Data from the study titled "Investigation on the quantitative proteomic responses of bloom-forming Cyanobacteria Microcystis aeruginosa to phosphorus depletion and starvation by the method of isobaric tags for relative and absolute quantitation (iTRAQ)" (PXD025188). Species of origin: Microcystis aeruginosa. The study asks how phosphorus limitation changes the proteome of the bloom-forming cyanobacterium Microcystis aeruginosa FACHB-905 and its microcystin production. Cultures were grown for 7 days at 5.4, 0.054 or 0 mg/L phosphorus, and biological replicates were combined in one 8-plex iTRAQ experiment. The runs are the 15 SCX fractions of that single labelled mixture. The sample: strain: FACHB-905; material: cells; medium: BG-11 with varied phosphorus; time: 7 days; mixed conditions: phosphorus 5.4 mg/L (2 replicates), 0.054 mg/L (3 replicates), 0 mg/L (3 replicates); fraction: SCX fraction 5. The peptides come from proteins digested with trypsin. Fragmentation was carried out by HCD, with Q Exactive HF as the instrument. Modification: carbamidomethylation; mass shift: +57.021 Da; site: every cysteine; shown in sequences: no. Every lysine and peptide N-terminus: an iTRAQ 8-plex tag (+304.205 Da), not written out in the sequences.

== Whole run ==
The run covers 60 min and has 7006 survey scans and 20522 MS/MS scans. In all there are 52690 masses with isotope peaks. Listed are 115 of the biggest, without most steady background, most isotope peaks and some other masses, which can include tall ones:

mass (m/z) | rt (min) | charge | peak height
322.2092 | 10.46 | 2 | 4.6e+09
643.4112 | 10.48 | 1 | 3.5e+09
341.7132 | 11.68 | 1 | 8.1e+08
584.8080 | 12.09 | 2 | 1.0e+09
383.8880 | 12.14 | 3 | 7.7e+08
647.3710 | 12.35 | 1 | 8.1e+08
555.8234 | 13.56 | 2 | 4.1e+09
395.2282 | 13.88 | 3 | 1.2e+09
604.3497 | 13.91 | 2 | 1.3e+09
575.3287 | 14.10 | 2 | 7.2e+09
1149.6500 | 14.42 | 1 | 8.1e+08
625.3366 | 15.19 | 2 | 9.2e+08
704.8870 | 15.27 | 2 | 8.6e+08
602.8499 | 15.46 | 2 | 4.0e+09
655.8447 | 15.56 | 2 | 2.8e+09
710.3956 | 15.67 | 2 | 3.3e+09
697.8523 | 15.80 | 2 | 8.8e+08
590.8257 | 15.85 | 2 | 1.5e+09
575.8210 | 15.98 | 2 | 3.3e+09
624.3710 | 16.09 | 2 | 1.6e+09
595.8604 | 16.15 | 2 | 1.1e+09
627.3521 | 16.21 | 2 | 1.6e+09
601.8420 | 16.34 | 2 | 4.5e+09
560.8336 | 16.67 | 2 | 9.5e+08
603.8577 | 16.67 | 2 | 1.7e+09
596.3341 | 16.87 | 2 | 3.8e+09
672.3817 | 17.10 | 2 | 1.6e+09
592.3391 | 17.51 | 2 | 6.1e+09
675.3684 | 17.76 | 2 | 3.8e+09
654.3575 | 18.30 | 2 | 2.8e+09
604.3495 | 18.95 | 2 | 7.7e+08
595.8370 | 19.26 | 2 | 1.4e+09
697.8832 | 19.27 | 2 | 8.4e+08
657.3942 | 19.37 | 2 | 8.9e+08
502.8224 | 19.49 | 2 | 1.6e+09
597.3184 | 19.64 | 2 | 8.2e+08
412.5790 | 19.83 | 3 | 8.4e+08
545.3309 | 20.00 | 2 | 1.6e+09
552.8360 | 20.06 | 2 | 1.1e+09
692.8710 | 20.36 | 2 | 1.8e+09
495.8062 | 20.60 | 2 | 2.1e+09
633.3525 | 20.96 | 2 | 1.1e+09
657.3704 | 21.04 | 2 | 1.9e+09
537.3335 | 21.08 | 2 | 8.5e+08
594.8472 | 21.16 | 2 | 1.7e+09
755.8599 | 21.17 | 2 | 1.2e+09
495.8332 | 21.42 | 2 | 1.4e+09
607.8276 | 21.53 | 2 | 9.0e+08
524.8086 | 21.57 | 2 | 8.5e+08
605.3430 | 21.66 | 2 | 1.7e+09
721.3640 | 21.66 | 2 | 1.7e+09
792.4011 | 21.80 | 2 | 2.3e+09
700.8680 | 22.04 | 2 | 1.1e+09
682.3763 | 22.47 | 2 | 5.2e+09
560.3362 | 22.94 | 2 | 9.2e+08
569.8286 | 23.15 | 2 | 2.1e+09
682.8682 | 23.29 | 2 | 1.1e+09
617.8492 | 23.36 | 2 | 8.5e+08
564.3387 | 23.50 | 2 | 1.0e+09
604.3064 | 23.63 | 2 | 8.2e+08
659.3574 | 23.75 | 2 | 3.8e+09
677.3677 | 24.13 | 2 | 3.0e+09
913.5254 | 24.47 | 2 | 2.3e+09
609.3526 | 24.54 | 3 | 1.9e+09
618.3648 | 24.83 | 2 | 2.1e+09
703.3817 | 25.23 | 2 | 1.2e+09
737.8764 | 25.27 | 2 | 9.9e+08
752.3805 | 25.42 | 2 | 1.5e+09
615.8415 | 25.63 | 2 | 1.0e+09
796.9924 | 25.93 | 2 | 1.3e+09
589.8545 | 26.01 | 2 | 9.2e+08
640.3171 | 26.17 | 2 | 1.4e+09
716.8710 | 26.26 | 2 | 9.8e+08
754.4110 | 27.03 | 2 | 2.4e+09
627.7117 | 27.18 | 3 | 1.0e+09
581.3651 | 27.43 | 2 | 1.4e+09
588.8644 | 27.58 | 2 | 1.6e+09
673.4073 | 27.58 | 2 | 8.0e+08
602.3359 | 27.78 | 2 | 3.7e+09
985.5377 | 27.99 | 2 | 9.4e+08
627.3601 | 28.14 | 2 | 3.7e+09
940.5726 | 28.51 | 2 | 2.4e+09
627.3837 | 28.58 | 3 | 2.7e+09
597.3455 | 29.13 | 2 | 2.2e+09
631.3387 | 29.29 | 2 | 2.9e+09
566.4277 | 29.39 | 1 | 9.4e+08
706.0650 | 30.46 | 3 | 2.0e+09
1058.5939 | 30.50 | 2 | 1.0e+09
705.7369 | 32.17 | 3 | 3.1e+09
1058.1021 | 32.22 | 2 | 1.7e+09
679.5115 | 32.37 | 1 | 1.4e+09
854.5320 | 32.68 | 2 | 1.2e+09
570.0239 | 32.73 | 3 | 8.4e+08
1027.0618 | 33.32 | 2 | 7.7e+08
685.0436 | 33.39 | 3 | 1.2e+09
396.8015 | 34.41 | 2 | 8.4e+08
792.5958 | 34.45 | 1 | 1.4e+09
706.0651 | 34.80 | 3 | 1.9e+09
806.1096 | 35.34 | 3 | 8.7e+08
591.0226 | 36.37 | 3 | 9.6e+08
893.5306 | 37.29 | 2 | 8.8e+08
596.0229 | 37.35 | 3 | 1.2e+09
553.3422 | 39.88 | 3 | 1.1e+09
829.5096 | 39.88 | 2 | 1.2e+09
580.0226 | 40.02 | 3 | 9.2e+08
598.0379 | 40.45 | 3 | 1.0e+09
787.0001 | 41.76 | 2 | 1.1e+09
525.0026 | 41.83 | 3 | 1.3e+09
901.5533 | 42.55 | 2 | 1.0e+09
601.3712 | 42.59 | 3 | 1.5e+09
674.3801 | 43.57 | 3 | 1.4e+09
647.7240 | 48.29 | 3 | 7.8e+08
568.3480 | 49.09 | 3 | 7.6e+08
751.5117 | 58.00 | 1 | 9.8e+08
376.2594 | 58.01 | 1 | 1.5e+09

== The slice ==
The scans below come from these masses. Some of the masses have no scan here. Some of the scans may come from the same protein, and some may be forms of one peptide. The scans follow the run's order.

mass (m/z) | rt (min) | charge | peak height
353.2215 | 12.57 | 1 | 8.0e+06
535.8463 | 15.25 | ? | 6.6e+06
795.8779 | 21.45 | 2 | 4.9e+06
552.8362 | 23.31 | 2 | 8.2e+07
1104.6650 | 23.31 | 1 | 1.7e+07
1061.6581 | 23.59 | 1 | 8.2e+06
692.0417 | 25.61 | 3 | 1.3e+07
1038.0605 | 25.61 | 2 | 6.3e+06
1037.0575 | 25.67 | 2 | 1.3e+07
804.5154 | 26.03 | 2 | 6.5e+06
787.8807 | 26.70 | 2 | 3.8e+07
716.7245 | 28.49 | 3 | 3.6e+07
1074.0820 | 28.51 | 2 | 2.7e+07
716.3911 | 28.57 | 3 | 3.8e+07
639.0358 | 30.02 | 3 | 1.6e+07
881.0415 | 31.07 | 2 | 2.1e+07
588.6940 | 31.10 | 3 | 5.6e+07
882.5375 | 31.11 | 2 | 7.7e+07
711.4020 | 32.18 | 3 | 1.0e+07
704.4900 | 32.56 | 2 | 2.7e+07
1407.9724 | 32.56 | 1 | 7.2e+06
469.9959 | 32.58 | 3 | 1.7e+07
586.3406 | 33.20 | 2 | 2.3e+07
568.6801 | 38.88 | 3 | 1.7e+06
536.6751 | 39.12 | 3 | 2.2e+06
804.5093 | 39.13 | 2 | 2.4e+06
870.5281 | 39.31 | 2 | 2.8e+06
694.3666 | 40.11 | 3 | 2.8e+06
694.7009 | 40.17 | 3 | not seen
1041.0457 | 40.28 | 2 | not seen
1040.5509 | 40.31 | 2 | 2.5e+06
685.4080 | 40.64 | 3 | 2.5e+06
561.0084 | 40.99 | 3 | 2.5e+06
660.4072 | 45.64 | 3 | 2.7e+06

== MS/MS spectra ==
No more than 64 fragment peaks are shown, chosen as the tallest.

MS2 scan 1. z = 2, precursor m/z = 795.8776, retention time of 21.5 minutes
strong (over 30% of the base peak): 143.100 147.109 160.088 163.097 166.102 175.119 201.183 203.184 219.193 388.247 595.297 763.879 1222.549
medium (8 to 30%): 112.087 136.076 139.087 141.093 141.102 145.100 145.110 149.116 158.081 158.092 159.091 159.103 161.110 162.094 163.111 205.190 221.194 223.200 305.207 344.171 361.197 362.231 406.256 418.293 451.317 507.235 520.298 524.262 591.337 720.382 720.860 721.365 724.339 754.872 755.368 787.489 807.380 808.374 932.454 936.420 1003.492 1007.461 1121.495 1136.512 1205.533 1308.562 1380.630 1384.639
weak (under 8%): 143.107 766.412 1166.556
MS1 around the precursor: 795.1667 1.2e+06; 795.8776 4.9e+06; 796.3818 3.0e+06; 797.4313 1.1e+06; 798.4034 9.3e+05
Plausible peptides: {"TNAEM(ox)EAYWR": 0.99}
Ions assigned: 175.119 (y1 +R), 361.197 (y2 +W), 524.262 (y3 +Y), 595.297 (y4 +A), 724.339 (y5 +E), 406.256 (b1 +T), 520.298 (b2 +N), 591.337 (b3 +A), 720.382 (b4 +E), 158.092 (y1-NH3), 344.171 (y2-NH3), 507.235 (y3-NH3), 807.380 (y6-CH4SO), 936.420 (y7-CH4SO), 1007.461 (y8-CH4SO), 1121.495 (y9-CH4SO), 932.454 (b6-CH4SO), 1003.492 (b7-CH4SO), 1166.556 (b8-CH4SO), 763.879 (parent-CH4SO++), 112.087 (immonium R-NH3), 136.076 (immonium Y), 159.091 (immonium W)

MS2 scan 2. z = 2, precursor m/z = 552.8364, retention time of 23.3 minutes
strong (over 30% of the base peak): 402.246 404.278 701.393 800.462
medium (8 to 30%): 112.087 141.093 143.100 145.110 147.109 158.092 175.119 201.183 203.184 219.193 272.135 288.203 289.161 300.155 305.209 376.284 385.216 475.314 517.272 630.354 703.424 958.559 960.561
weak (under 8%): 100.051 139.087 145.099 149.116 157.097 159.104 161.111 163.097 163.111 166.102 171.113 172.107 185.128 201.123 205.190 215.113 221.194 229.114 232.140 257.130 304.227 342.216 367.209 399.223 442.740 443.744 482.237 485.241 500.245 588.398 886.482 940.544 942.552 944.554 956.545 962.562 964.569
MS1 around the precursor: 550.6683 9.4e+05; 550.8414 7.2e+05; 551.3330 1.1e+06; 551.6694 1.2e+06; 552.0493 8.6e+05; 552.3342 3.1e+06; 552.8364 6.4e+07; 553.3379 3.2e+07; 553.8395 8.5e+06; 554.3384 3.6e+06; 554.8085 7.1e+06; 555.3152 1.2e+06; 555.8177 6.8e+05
Plausible peptides: {"VAIDLGGR": 0.99}
Ions assigned: 175.119 (y1 +R), 232.140 (y2 +G), 289.161 (y3 +G), 402.246 (y4 +L), 517.272 (y5 +D), 630.354 (y6 +I), 701.393 (y7 +A), 404.278 (b1 +V), 475.314 (b2 +A), 588.398 (b3 +I), 703.424 (b4 +D), 158.092 (y1-NH3), 215.113 (y2-NH3), 272.135 (y3-NH3), 385.216 (y4-NH3), 500.245 (y5-NH3), 376.284 (a1), 171.113 (internal-LG), 185.128 (internal-AI), 300.155 (internal-AID), 399.223 (internal-IDLG), 112.087 (immonium R-NH3), 305.209 (tag ion)

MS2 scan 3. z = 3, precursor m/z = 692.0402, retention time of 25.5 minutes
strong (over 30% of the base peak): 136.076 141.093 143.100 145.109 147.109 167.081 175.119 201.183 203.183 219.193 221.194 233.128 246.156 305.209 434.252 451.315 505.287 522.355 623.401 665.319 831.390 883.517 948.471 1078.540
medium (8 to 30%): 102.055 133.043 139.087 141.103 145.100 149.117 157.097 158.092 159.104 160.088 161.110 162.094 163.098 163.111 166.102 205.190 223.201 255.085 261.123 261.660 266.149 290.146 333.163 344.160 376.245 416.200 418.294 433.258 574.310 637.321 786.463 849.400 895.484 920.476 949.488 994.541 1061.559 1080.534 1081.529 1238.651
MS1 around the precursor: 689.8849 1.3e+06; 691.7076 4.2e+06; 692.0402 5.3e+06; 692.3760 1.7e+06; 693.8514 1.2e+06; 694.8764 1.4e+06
Plausible peptides: {"EACPSVLEPYTAK as its M+1 isotope": 0.99}
Ions assigned: 451.315 (y1 +K), 522.355 (y2 +A), 623.401 (y3 +T), 786.463 (y4 +Y), 883.517 (y5 +P), 434.252 (b1 +E), 505.287 (b2 +A), 665.319 (b3 +C), 849.400 (b5 +PS), 948.471 (b6 +V), 1061.559 (b7 +L), 433.258 (y5-H2O++), 994.541 (y6-H2O), 831.390 (b5-H2O), 637.321 (a3), 920.476 (a6), 102.055 (immonium E), 133.043 (immonium C(cam)), 136.076 (immonium Y), 305.209 (tag ion)

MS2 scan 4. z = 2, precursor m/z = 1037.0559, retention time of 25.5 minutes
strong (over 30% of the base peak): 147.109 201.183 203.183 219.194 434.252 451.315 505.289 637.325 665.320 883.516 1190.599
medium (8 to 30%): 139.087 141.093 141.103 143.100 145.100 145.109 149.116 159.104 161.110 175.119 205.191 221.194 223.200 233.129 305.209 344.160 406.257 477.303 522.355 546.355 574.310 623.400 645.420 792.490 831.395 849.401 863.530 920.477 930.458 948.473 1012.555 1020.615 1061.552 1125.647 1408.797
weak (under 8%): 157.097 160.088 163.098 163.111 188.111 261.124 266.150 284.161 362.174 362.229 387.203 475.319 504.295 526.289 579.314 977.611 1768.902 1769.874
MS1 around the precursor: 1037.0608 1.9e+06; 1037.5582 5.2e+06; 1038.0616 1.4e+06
Plausible peptides: {"EACPSVLEPYTAK": 0.99}
Ions assigned: 451.315 (y1 +K), 522.355 (y2 +A), 623.400 (y3 +T), 883.516 (y5 +PY), 1012.555 (y6 +E), 1125.647 (y7 +L), 1408.797 (y10 +PSV), 434.252 (b1 +E), 505.289 (b2 +A), 665.320 (b3 +C), 849.401 (b5 +PS), 948.473 (b6 +V), 1061.552 (b7 +L), 1190.599 (b8 +E), 831.395 (b5-H2O), 930.458 (b6-H2O), 406.257 (a1), 637.325 (a3), 920.477 (a6), 233.129 (internal-PY-CO), 261.124 (internal-PY), 266.150 (internal-PSV-H2O), 284.161 (internal-PSV), 305.209 (tag ion)

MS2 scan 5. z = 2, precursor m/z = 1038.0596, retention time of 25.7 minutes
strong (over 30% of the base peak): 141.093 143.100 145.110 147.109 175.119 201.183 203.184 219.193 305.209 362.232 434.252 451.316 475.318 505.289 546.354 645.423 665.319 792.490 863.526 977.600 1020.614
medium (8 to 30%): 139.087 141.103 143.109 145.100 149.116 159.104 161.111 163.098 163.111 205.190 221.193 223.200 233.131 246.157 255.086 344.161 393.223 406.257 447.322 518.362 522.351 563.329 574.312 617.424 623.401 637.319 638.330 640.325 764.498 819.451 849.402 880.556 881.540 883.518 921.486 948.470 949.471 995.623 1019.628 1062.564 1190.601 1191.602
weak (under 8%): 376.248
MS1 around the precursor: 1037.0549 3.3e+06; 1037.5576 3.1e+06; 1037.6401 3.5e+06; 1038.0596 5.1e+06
Plausible peptides: {"EACPSVLEPYTAK as its M+2 isotope": 0.99}
Ions assigned: 451.316 (y1 +K), 522.351 (y2 +A), 623.401 (y3 +T), 883.518 (y5 +PY), 563.329 (y7++ +LE), 434.252 (b1 +E), 505.289 (b2 +A), 665.319 (b3 +C), 849.402 (b5 +PS), 948.470 (b6 +V), 1190.601 (b8 +LE), 406.257 (a1), 637.319 (a3), 305.209 (tag ion), 949.471 (b6 iso1), 1191.602 (b8 iso1)

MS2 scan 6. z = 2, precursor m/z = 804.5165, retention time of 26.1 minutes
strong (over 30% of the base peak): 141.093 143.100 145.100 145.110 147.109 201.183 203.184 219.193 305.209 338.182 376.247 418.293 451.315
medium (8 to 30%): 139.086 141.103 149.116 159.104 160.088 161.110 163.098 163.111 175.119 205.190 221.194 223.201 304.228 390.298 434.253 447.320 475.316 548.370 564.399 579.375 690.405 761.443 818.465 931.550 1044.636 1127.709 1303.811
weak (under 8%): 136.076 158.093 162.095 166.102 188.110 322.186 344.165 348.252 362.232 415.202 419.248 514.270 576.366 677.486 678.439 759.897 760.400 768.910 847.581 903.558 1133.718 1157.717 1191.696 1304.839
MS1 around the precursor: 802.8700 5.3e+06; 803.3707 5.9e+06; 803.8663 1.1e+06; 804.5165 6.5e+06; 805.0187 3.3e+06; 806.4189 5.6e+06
Plausible peptides: {"AVTNAGLIIK": 0.99}
Ions assigned: 451.315 (y1 +K), 564.399 (y2 +I), 677.486 (y3 +I), 847.581 (y5 +GL), 1133.718 (y8 +TNA), 376.247 (b1 +A), 475.316 (b2 +V), 576.366 (b3 +T), 690.405 (b4 +N), 761.443 (b5 +A), 818.465 (b6 +G), 931.550 (b7 +L), 1044.636 (b8 +I), 1157.717 (b9 +I), 348.252 (a1), 447.320 (a2), 548.370 (a3), 903.558 (a7), 305.209 (tag ion)

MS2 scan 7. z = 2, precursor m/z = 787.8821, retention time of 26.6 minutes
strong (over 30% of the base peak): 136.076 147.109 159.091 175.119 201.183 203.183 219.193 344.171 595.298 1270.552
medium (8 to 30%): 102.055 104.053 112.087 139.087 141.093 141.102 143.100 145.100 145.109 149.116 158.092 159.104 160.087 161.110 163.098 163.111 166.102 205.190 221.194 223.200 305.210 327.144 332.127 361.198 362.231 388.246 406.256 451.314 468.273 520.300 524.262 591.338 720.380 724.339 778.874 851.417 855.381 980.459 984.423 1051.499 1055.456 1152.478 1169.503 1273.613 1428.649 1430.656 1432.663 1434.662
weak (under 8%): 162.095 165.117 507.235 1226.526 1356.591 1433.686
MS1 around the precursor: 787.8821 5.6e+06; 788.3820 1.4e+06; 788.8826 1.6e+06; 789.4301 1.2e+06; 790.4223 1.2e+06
Against scan 1, the neutral mass is about 15.99 Da lighter. Recurring here: that scan's b2, b3, b4, y1, y2, y3, y4 and y5.
Plausible peptides: {"TNAEMEAYWR": 0.99}
Ions assigned: 175.119 (y1 +R), 361.198 (y2 +W), 524.262 (y3 +Y), 595.298 (y4 +A), 724.339 (y5 +E), 855.381 (y6 +M), 984.423 (y7 +E), 1055.456 (y8 +A), 1169.503 (y9 +N), 406.256 (b1 +T), 520.300 (b2 +N), 591.338 (b3 +A), 720.380 (b4 +E), 851.417 (b5 +M), 980.459 (b6 +E), 1051.499 (b7 +A), 158.092 (y1-NH3), 344.171 (y2-NH3), 507.235 (y3-NH3), 1152.478 (y9-NH3), 778.874 (parent-H2O++), 332.127 (internal-AEM), 102.055 (immonium E), 104.053 (immonium M), 112.087 (immonium R-NH3), 136.076 (immonium Y), 159.091 (immonium W), 305.210 (tag ion)

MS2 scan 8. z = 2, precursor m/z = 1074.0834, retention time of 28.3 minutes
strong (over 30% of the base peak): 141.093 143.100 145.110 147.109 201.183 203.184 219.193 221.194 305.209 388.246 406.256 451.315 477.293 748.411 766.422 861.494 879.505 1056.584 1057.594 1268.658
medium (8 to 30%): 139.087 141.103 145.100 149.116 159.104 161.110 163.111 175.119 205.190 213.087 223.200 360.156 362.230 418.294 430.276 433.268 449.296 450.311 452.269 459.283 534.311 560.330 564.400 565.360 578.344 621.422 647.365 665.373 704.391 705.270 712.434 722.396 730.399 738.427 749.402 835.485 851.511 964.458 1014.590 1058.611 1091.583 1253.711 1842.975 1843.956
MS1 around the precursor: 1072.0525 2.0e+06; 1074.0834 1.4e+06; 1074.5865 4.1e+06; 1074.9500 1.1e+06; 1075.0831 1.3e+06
Plausible peptides: {"TATSTIPDFCQGIK": 0.99}
Ions assigned: 451.315 (y1 +K), 564.400 (y2 +I), 621.422 (y3 +G), 1056.584 (y6 +FCQ), 1268.658 (y8 +PD), 406.256 (b1 +T), 477.293 (b2 +A), 578.344 (b3 +T), 665.373 (b4 +S), 766.422 (b5 +T), 879.505 (b6 +I), 1091.583 (b8 +PD), 459.283 (b2-H2O), 560.330 (b3-H2O), 647.365 (b4-H2O), 748.411 (b5-H2O), 861.494 (b6-H2O), 449.296 (a2), 738.427 (a5), 851.511 (a6), 360.156 (internal-PDF), 305.209 (tag ion)

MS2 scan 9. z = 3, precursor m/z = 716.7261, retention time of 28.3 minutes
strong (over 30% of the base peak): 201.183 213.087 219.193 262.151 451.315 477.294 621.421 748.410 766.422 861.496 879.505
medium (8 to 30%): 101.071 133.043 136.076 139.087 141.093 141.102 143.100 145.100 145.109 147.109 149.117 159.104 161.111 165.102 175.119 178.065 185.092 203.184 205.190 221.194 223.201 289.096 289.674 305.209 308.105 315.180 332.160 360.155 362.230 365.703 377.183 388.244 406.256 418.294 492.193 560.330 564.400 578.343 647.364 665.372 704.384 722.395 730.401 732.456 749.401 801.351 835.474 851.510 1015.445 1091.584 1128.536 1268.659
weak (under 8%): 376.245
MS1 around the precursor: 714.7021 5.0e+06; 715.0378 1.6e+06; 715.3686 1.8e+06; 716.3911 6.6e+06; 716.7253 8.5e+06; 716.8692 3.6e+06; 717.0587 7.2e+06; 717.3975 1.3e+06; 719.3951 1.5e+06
Plausible peptides: {"TATSTIPDFCQGIK as its M+1 isotope": 0.99}
Ions assigned: 451.315 (y1 +K), 564.400 (y2 +I), 621.421 (y3 +G), 1268.659 (y8), 406.256 (b1 +T), 477.294 (b2 +A), 578.343 (b3 +T), 665.372 (b4 +S), 766.422 (b5 +T), 879.505 (b6 +I), 1091.584 (b8 +PD), 732.456 (y4-NH3), 560.330 (b3-H2O), 647.364 (b4-H2O), 748.410 (b5-H2O), 861.496 (b6-H2O), 851.510 (a6), 360.155 (internal-PDF), 101.071 (immonium Q), 133.043 (immonium C(cam)), 305.209 (tag ion)

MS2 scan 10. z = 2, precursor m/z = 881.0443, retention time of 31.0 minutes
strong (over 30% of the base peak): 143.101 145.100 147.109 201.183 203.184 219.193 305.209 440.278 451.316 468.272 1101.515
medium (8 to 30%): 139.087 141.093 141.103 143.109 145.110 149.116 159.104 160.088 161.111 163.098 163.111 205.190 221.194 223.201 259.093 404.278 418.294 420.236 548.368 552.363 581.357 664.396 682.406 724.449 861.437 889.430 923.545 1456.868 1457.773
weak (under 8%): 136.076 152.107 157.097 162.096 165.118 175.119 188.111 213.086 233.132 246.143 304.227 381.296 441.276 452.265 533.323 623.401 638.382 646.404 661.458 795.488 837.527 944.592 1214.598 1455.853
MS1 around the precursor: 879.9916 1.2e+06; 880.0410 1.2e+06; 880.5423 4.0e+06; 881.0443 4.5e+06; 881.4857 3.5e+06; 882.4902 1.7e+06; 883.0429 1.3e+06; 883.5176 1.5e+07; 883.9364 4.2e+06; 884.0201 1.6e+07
Plausible peptides: {"YLTLQITATK as its M+1 isotope": 0.99}
Ions assigned: 451.316 (y1 +K), 552.363 (y2 +T), 623.401 (y3 +A), 724.449 (y4 +T), 837.527 (y5 +I), 468.272 (b1 +Y), 581.357 (b2 +L), 682.406 (b3 +T), 795.488 (b4 +L), 923.545 (b5 +Q), 664.396 (b3-H2O), 440.278 (a1), 136.076 (immonium Y), 305.209 (tag ion)

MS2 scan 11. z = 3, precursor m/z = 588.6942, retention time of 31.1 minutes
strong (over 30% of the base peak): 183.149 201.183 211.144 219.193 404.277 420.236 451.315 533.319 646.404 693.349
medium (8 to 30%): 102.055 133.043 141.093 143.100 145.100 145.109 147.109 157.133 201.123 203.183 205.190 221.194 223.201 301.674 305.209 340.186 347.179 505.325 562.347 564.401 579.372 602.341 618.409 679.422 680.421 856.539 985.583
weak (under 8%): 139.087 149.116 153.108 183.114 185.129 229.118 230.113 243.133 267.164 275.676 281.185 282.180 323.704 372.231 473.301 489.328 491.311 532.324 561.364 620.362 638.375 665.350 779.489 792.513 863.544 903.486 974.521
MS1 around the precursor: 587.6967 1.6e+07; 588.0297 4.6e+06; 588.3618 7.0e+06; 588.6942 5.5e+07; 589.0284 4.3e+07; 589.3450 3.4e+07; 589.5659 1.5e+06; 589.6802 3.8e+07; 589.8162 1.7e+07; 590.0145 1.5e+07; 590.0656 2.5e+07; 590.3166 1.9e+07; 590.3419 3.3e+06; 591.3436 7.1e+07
Plausible peptides: {"DLLPLEVTQK": 0.99}
Ions assigned: 451.315 (y1 +K), 579.372 (y2 +Q), 680.421 (y3 +T), 779.489 (y4 +V), 420.236 (b1 +D), 533.319 (b2 +L), 646.404 (b3 +L), 856.539 (b5 +PL), 985.583 (b6 +E), 561.364 (y2-H2O), 562.347 (y2-NH3), 505.325 (a2), 618.409 (a3), 340.186 (internal-PLE), 102.055 (immonium E), 305.209 (tag ion)

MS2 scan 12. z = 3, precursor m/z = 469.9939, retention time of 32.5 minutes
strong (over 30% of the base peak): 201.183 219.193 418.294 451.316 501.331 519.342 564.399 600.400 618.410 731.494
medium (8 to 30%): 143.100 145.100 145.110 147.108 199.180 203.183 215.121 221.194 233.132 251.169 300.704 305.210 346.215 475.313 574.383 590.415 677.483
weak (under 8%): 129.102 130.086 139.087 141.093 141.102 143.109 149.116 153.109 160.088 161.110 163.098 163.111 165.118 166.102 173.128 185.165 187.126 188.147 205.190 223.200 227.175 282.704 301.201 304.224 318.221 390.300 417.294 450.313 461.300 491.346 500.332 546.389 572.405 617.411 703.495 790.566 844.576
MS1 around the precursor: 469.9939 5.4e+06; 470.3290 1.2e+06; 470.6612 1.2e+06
Plausible peptides: {"LTVIIIK": 0.99}
Ions assigned: 451.316 (y1 +K), 564.399 (y2 +I), 282.704 (y2++), 677.483 (y3 +I), 790.566 (y4 +I), 418.294 (b1 +L), 519.342 (b2 +T), 618.410 (b3 +V), 731.494 (b4 +I), 844.576 (b5 +I), 546.389 (y2-H2O), 501.331 (b2-H2O), 600.400 (b3-H2O), 390.300 (a1), 491.346 (a2), 590.415 (a3), 703.495 (a4), 199.180 (internal-II-CO), 227.175 (internal-II), 305.210 (tag ion)

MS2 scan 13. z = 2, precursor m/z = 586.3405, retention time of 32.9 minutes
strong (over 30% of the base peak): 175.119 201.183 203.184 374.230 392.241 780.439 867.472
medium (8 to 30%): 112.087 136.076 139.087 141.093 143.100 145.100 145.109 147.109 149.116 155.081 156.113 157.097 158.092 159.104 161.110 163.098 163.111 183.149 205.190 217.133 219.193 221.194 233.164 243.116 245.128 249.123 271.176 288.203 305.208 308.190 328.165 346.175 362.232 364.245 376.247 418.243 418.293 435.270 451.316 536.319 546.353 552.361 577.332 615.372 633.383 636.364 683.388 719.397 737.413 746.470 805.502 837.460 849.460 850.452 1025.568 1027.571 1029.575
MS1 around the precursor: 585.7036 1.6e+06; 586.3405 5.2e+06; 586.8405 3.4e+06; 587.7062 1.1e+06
Plausible peptides: {"SPFTFLR": 0.99}
Ions assigned: 175.119 (y1 +R), 288.203 (y2 +L), 435.270 (y3 +F), 536.319 (y4 +T), 683.388 (y5 +F), 780.439 (y6 +P), 392.241 (b1 +S), 636.364 (b3 +PF), 737.413 (b4 +T), 158.092 (y1-NH3), 271.176 (y2-NH3), 418.243 (y3-NH3), 719.397 (b4-H2O), 364.245 (a1), 577.332 (parent-H2O++), 328.165 (internal-PFT-H2O), 346.175 (internal-PFT), 112.087 (immonium R-NH3)

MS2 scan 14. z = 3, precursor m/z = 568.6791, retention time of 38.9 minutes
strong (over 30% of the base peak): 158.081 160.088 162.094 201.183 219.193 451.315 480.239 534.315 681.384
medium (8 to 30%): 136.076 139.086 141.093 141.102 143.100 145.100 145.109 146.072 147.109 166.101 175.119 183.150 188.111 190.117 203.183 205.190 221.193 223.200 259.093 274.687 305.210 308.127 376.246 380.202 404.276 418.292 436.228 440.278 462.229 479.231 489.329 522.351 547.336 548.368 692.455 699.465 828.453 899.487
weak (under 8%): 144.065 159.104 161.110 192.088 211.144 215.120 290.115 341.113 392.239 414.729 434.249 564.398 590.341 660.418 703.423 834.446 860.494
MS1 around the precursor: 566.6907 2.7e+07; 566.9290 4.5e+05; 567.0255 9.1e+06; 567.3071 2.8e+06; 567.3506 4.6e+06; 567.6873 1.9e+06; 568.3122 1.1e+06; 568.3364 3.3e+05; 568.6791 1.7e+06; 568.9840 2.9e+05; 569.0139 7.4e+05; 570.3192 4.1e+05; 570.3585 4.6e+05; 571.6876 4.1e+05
Plausible peptides: {"SAAFFALGLAK": 0.99}
Ions assigned: 451.315 (y1 +K), 522.351 (y2 +A), 692.455 (y4 +GL), 392.239 (b1 +S), 534.315 (b3 +AA), 681.384 (b4 +F), 828.453 (b5 +F), 899.487 (b6 +A), 305.210 (tag ion)

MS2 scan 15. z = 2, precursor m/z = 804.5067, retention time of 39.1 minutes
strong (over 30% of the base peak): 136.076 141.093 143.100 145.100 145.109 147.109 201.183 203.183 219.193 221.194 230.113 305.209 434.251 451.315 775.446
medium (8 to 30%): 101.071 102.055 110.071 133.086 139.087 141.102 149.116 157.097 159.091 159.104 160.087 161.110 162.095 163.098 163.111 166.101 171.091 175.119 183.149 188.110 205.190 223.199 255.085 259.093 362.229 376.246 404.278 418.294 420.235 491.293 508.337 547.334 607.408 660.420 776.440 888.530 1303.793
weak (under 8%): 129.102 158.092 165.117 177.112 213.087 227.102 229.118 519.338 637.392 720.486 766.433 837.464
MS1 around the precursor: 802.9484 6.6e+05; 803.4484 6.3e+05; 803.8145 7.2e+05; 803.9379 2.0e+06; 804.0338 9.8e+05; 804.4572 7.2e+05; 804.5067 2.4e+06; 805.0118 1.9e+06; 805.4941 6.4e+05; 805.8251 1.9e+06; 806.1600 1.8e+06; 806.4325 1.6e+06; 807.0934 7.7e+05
Plausible peptides: {"EIIDILGVK": 0.90}
Ions assigned: 451.315 (y1 +K), 607.408 (y3 +GV), 720.486 (y4 +L), 434.251 (b1 +E), 547.334 (b2 +I), 660.420 (b3 +I), 775.446 (b4 +D), 888.530 (b5 +I), 519.338 (a2), 102.055 (immonium E), 305.209 (tag ion)

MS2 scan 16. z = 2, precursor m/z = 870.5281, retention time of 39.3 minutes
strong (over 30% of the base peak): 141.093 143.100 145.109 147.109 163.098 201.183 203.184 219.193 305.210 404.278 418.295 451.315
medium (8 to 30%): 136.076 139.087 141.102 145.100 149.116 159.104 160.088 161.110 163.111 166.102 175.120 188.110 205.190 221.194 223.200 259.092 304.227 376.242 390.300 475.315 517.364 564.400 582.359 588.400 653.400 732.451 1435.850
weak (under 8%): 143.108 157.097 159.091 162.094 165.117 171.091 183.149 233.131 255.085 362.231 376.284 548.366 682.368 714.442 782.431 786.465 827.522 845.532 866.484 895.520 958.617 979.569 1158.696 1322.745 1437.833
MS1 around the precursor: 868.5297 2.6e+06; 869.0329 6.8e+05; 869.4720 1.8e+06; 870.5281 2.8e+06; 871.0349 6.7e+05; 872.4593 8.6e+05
Plausible peptides: {"IVAGSILEAMK": 0.99}
Ions assigned: 451.315 (y1 +K), 582.359 (y2 +M), 653.400 (y3 +A), 782.431 (y4 +E), 895.520 (y5 +L), 1322.745 (y10), 418.295 (b1 +I), 517.364 (b2 +V), 588.400 (b3 +A), 732.451 (b5 +GS), 845.532 (b6 +I), 958.617 (b7 +L), 1158.696 (b9 +EA), 714.442 (b5-H2O), 827.522 (b6-H2O), 390.300 (a1), 305.210 (tag ion)

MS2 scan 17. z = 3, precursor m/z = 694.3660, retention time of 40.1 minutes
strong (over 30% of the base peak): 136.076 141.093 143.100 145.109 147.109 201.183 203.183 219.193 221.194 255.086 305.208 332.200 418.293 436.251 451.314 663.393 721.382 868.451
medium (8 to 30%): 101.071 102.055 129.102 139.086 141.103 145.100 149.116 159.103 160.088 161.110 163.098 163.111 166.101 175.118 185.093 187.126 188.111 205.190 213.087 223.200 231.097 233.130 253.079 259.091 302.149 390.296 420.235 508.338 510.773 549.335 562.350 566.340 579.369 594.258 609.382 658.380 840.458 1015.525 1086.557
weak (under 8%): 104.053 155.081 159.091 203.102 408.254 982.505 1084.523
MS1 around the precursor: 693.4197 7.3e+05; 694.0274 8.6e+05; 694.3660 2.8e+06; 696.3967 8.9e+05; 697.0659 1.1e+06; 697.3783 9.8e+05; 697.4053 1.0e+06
Plausible peptides: {"MLGDFFATETPDK as its M+1 isotope": 0.99}
Ions assigned: 451.314 (y1 +K), 566.340 (y2 +D), 663.393 (y3 +P), 332.200 (y3++), 436.251 (b1 +M), 549.335 (b2 +L), 721.382 (b4 +GD), 868.451 (b5 +F), 1015.525 (b6 +F), 1086.557 (b7 +A), 408.254 (a1), 840.458 (a5), 102.055 (immonium E), 104.053 (immonium M), 305.208 (tag ion)

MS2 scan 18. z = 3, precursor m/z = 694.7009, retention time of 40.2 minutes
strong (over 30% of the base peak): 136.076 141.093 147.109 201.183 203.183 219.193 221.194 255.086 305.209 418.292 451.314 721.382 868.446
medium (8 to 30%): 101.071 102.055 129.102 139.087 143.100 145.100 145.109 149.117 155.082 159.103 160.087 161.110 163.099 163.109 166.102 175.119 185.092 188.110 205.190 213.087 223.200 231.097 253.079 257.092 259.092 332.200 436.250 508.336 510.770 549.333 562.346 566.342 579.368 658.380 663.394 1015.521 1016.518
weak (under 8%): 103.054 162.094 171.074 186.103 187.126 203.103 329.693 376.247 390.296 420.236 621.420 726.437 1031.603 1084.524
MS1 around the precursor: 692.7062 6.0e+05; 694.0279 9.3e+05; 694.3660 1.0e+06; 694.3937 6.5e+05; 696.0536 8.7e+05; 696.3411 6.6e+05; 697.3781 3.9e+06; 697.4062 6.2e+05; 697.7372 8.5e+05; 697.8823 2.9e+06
Plausible peptides: {"MLGDFFATETPDK as its M+2 isotope": 0.99}
Ions assigned: 451.314 (y1 +K), 566.342 (y2 +D), 663.394 (y3 +P), 332.200 (y3++), 436.250 (b1 +M), 549.333 (b2 +L), 721.382 (b4 +GD), 868.446 (b5 +F), 1015.521 (b6 +F), 102.055 (immonium E), 305.209 (tag ion), 1016.518 (b6 iso1)

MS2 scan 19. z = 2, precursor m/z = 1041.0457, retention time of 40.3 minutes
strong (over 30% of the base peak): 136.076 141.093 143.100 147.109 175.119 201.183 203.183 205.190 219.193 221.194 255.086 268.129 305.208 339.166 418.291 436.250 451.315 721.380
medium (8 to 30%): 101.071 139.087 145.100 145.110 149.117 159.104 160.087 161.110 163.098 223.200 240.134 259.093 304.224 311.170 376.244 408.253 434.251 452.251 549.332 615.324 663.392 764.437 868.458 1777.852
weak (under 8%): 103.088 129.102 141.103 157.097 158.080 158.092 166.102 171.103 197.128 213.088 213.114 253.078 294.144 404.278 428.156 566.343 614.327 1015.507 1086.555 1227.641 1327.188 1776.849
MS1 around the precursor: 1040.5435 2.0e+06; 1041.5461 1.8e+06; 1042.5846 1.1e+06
Plausible peptides: {"MLGDFFATETPDK as its M+1 isotope": 0.99}
Ions assigned: 451.315 (y1 +K), 566.343 (y2 +D), 663.392 (y3 +P), 764.437 (y4 +T), 436.250 (b1 +M), 549.332 (b2 +L), 721.380 (b4 +GD), 868.458 (b5 +F), 1015.507 (b6 +F), 1086.555 (b7 +A), 408.253 (a1), 305.208 (tag ion)

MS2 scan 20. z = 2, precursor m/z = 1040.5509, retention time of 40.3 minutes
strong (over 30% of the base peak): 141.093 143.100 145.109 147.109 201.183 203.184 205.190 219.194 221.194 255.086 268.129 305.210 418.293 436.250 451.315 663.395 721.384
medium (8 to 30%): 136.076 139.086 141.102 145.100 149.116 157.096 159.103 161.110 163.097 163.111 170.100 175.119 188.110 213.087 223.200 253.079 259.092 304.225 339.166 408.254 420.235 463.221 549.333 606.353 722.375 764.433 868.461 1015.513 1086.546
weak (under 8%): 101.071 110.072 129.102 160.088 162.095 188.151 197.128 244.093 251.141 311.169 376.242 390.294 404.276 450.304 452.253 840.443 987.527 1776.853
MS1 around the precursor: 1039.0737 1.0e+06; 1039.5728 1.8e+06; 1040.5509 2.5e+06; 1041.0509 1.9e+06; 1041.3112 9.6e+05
Plausible peptides: {"MLGDFFATETPDK": 0.90}
Ions assigned: 451.315 (y1 +K), 663.395 (y3 +PD), 764.433 (y4 +T), 436.250 (b1 +M), 549.333 (b2 +L), 606.353 (b3 +G), 721.384 (b4 +D), 868.461 (b5 +F), 1015.513 (b6 +F), 1086.546 (b7 +A), 408.254 (a1), 305.210 (tag ion)

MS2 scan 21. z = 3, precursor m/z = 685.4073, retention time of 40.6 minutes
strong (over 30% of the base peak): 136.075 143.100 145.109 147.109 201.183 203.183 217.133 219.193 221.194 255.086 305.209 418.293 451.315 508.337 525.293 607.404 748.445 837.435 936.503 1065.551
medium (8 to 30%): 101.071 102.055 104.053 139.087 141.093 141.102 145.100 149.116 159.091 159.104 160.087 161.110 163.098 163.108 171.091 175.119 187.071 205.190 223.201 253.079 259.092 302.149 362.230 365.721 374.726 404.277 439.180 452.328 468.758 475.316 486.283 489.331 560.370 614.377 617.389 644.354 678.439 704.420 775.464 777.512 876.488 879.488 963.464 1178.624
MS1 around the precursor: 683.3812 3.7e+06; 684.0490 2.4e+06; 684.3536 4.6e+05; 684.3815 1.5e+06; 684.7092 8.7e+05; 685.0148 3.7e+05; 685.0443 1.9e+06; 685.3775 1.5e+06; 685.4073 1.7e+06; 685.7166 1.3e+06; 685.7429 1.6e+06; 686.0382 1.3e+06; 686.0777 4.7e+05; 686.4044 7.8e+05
Plausible peptides: {"VATTAMGELVVAVGK": 0.99}
Ions assigned: 451.315 (y1 +K), 508.337 (y2 +G), 607.404 (y3 +V), 678.439 (y4 +A), 777.512 (y5 +V), 404.277 (b1 +V), 475.316 (b2 +A), 748.445 (b5 +TTA), 879.488 (b6 +M), 936.503 (b7 +G), 1065.551 (b8 +E), 1178.624 (b9 +L), 102.055 (immonium E), 104.053 (immonium M), 305.209 (tag ion)

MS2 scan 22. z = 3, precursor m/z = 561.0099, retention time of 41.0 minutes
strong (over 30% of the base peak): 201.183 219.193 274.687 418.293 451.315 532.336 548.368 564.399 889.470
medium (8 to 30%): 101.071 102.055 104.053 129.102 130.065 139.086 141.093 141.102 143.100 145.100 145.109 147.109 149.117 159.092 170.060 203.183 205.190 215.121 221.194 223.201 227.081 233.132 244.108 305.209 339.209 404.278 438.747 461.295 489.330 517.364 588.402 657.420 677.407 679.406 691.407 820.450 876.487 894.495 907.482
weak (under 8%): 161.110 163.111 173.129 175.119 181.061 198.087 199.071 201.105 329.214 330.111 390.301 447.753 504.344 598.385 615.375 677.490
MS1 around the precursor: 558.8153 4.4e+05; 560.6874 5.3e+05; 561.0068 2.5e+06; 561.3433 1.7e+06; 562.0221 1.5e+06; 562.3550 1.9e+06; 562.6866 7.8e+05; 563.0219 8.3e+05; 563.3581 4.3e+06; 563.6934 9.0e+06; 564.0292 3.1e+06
Plausible peptides: {"LAAMESILPK": 0.99}
Ions assigned: 451.315 (y1 +K), 548.368 (y2 +P), 274.687 (y2++), 418.293 (b1 +L), 489.330 (b2 +A), 691.407 (b4 +AM), 820.450 (b5 +E), 907.482 (b6 +S), 889.470 (b6-H2O), 390.301 (a1), 102.055 (immonium E), 104.053 (immonium M), 305.209 (tag ion)

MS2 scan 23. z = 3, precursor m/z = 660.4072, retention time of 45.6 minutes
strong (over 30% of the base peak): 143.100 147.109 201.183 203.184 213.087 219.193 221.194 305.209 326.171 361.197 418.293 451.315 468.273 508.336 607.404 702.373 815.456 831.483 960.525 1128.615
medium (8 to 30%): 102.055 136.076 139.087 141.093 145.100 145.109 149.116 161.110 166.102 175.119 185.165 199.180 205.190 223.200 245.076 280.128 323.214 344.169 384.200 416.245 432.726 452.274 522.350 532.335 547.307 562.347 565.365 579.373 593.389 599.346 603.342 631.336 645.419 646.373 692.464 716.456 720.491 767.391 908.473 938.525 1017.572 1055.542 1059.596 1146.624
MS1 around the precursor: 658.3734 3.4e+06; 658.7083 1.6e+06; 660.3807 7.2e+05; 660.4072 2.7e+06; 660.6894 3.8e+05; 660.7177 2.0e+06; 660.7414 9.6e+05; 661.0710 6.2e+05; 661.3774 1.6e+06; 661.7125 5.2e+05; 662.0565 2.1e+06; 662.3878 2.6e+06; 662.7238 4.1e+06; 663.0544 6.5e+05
Plausible peptides: {"LNLADEVSLIVGK": 0.90}
Ions assigned: 451.315 (y1 +K), 508.336 (y2 +G), 607.404 (y3 +V), 720.491 (y4 +I), 418.293 (b1 +L), 532.335 (b2 +N), 645.419 (b3 +L), 716.456 (b4 +A), 831.483 (b5 +D), 960.525 (b6 +E), 1059.596 (b7 +V), 1146.624 (b8 +S), 1128.615 (b8-H2O), 102.055 (immonium E), 305.209 (tag ion)

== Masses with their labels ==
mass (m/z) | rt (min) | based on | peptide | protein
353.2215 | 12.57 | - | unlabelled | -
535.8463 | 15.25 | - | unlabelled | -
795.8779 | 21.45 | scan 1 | TNAEM(ox)EAYWR | Transketolase, central region (B0JR93)
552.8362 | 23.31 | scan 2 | VAIDLGGR | hisZ
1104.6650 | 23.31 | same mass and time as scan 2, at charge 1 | VAIDLGGR | hisZ
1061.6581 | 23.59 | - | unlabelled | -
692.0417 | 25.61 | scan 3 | EACPSVLEPYTAK as its M+1 isotope | DUF2252 domain-containing protein (B0JM25)
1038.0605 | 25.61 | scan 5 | EACPSVLEPYTAK as its M+2 isotope | DUF2252 domain-containing protein (B0JM25)
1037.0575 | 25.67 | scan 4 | EACPSVLEPYTAK | DUF2252 domain-containing protein (B0JM25)
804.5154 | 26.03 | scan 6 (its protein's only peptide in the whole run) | AVTNAGLIIK | N-acetyltransferase (B0JVX1) (rests on one peptide)
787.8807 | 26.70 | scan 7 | TNAEMEAYWR | Transketolase, central region (B0JR93)
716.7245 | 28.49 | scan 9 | TATSTIPDFCQGIK as its M+1 isotope | Transketolase, central region (B0JR93)
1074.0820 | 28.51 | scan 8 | TATSTIPDFCQGIK | Transketolase, central region (B0JR93)
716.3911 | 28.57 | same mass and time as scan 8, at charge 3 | TATSTIPDFCQGIK | Transketolase, central region (B0JR93)
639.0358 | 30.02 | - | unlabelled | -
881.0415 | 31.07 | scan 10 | YLTLQITATK as its M+1 isotope | Transketolase, central region (B0JR93)
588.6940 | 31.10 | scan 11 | DLLPLEVTQK | hisZ
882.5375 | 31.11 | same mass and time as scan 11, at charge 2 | DLLPLEVTQK | hisZ
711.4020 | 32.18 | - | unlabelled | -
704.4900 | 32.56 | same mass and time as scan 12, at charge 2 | LTVIIIK | Transketolase, central region (B0JR93)
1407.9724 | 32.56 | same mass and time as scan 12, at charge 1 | LTVIIIK | Transketolase, central region (B0JR93)
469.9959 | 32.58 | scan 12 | LTVIIIK | Transketolase, central region (B0JR93)
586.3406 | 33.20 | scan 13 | SPFTFLR | DUF2252 domain-containing protein (B0JM25)
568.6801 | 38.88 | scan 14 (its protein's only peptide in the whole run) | SAAFFALGLAK | menD (rests on one peptide)
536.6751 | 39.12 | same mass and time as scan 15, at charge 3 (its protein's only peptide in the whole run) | EIIDILGVK | DUF362 domain-containing protein (B0JJI8) (rests on one peptide)
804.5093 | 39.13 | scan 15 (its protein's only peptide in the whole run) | EIIDILGVK | DUF362 domain-containing protein (B0JJI8) (rests on one peptide)
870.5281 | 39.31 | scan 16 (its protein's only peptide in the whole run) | IVAGSILEAMK | MAE_23910 (rests on one peptide)
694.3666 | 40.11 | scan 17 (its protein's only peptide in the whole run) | MLGDFFATETPDK as its M+1 isotope | Uncharacterized protein (B0JLZ8) (rests on one peptide)
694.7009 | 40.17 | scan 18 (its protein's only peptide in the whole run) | MLGDFFATETPDK as its M+2 isotope | Uncharacterized protein (B0JLZ8) (rests on one peptide)
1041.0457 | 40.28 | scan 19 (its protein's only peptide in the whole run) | MLGDFFATETPDK as its M+1 isotope | Uncharacterized protein (B0JLZ8) (rests on one peptide)
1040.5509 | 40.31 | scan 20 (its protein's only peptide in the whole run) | MLGDFFATETPDK | Uncharacterized protein (B0JLZ8) (rests on one peptide)
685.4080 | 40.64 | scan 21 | VATTAMGELVVAVGK | Transketolase, central region (B0JR93)
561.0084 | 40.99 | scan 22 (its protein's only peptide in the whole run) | LAAMESILPK | glcF (rests on one peptide)
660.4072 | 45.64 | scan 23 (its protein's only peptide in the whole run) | LNLADEVSLIVGK | Carboxypeptidase A2 (B0JV69) (rests on one peptide)

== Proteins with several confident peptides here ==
- Scans 1, 7, 8, 9, 10, 12 and 21: 5 peptides of Transketolase, central region (MAE_41400, B0JR93). These scans cover residues 2-15, 61-70, 227-236, 294-300 and 388-402 of its 732 residues.
- Scans 2 and 11: 2 peptides of ATP phosphoribosyltransferase regulatory subunit (hisZ, B0JS32). These scans cover residues 11-20 and 367-374 of its 405 residues.
- Scans 3, 4, 5 and 13: 2 peptides of DUF2252 domain-containing protein (MAE_02200, B0JM25). These scans cover residues 77-83 and 321-333 of its 464 residues.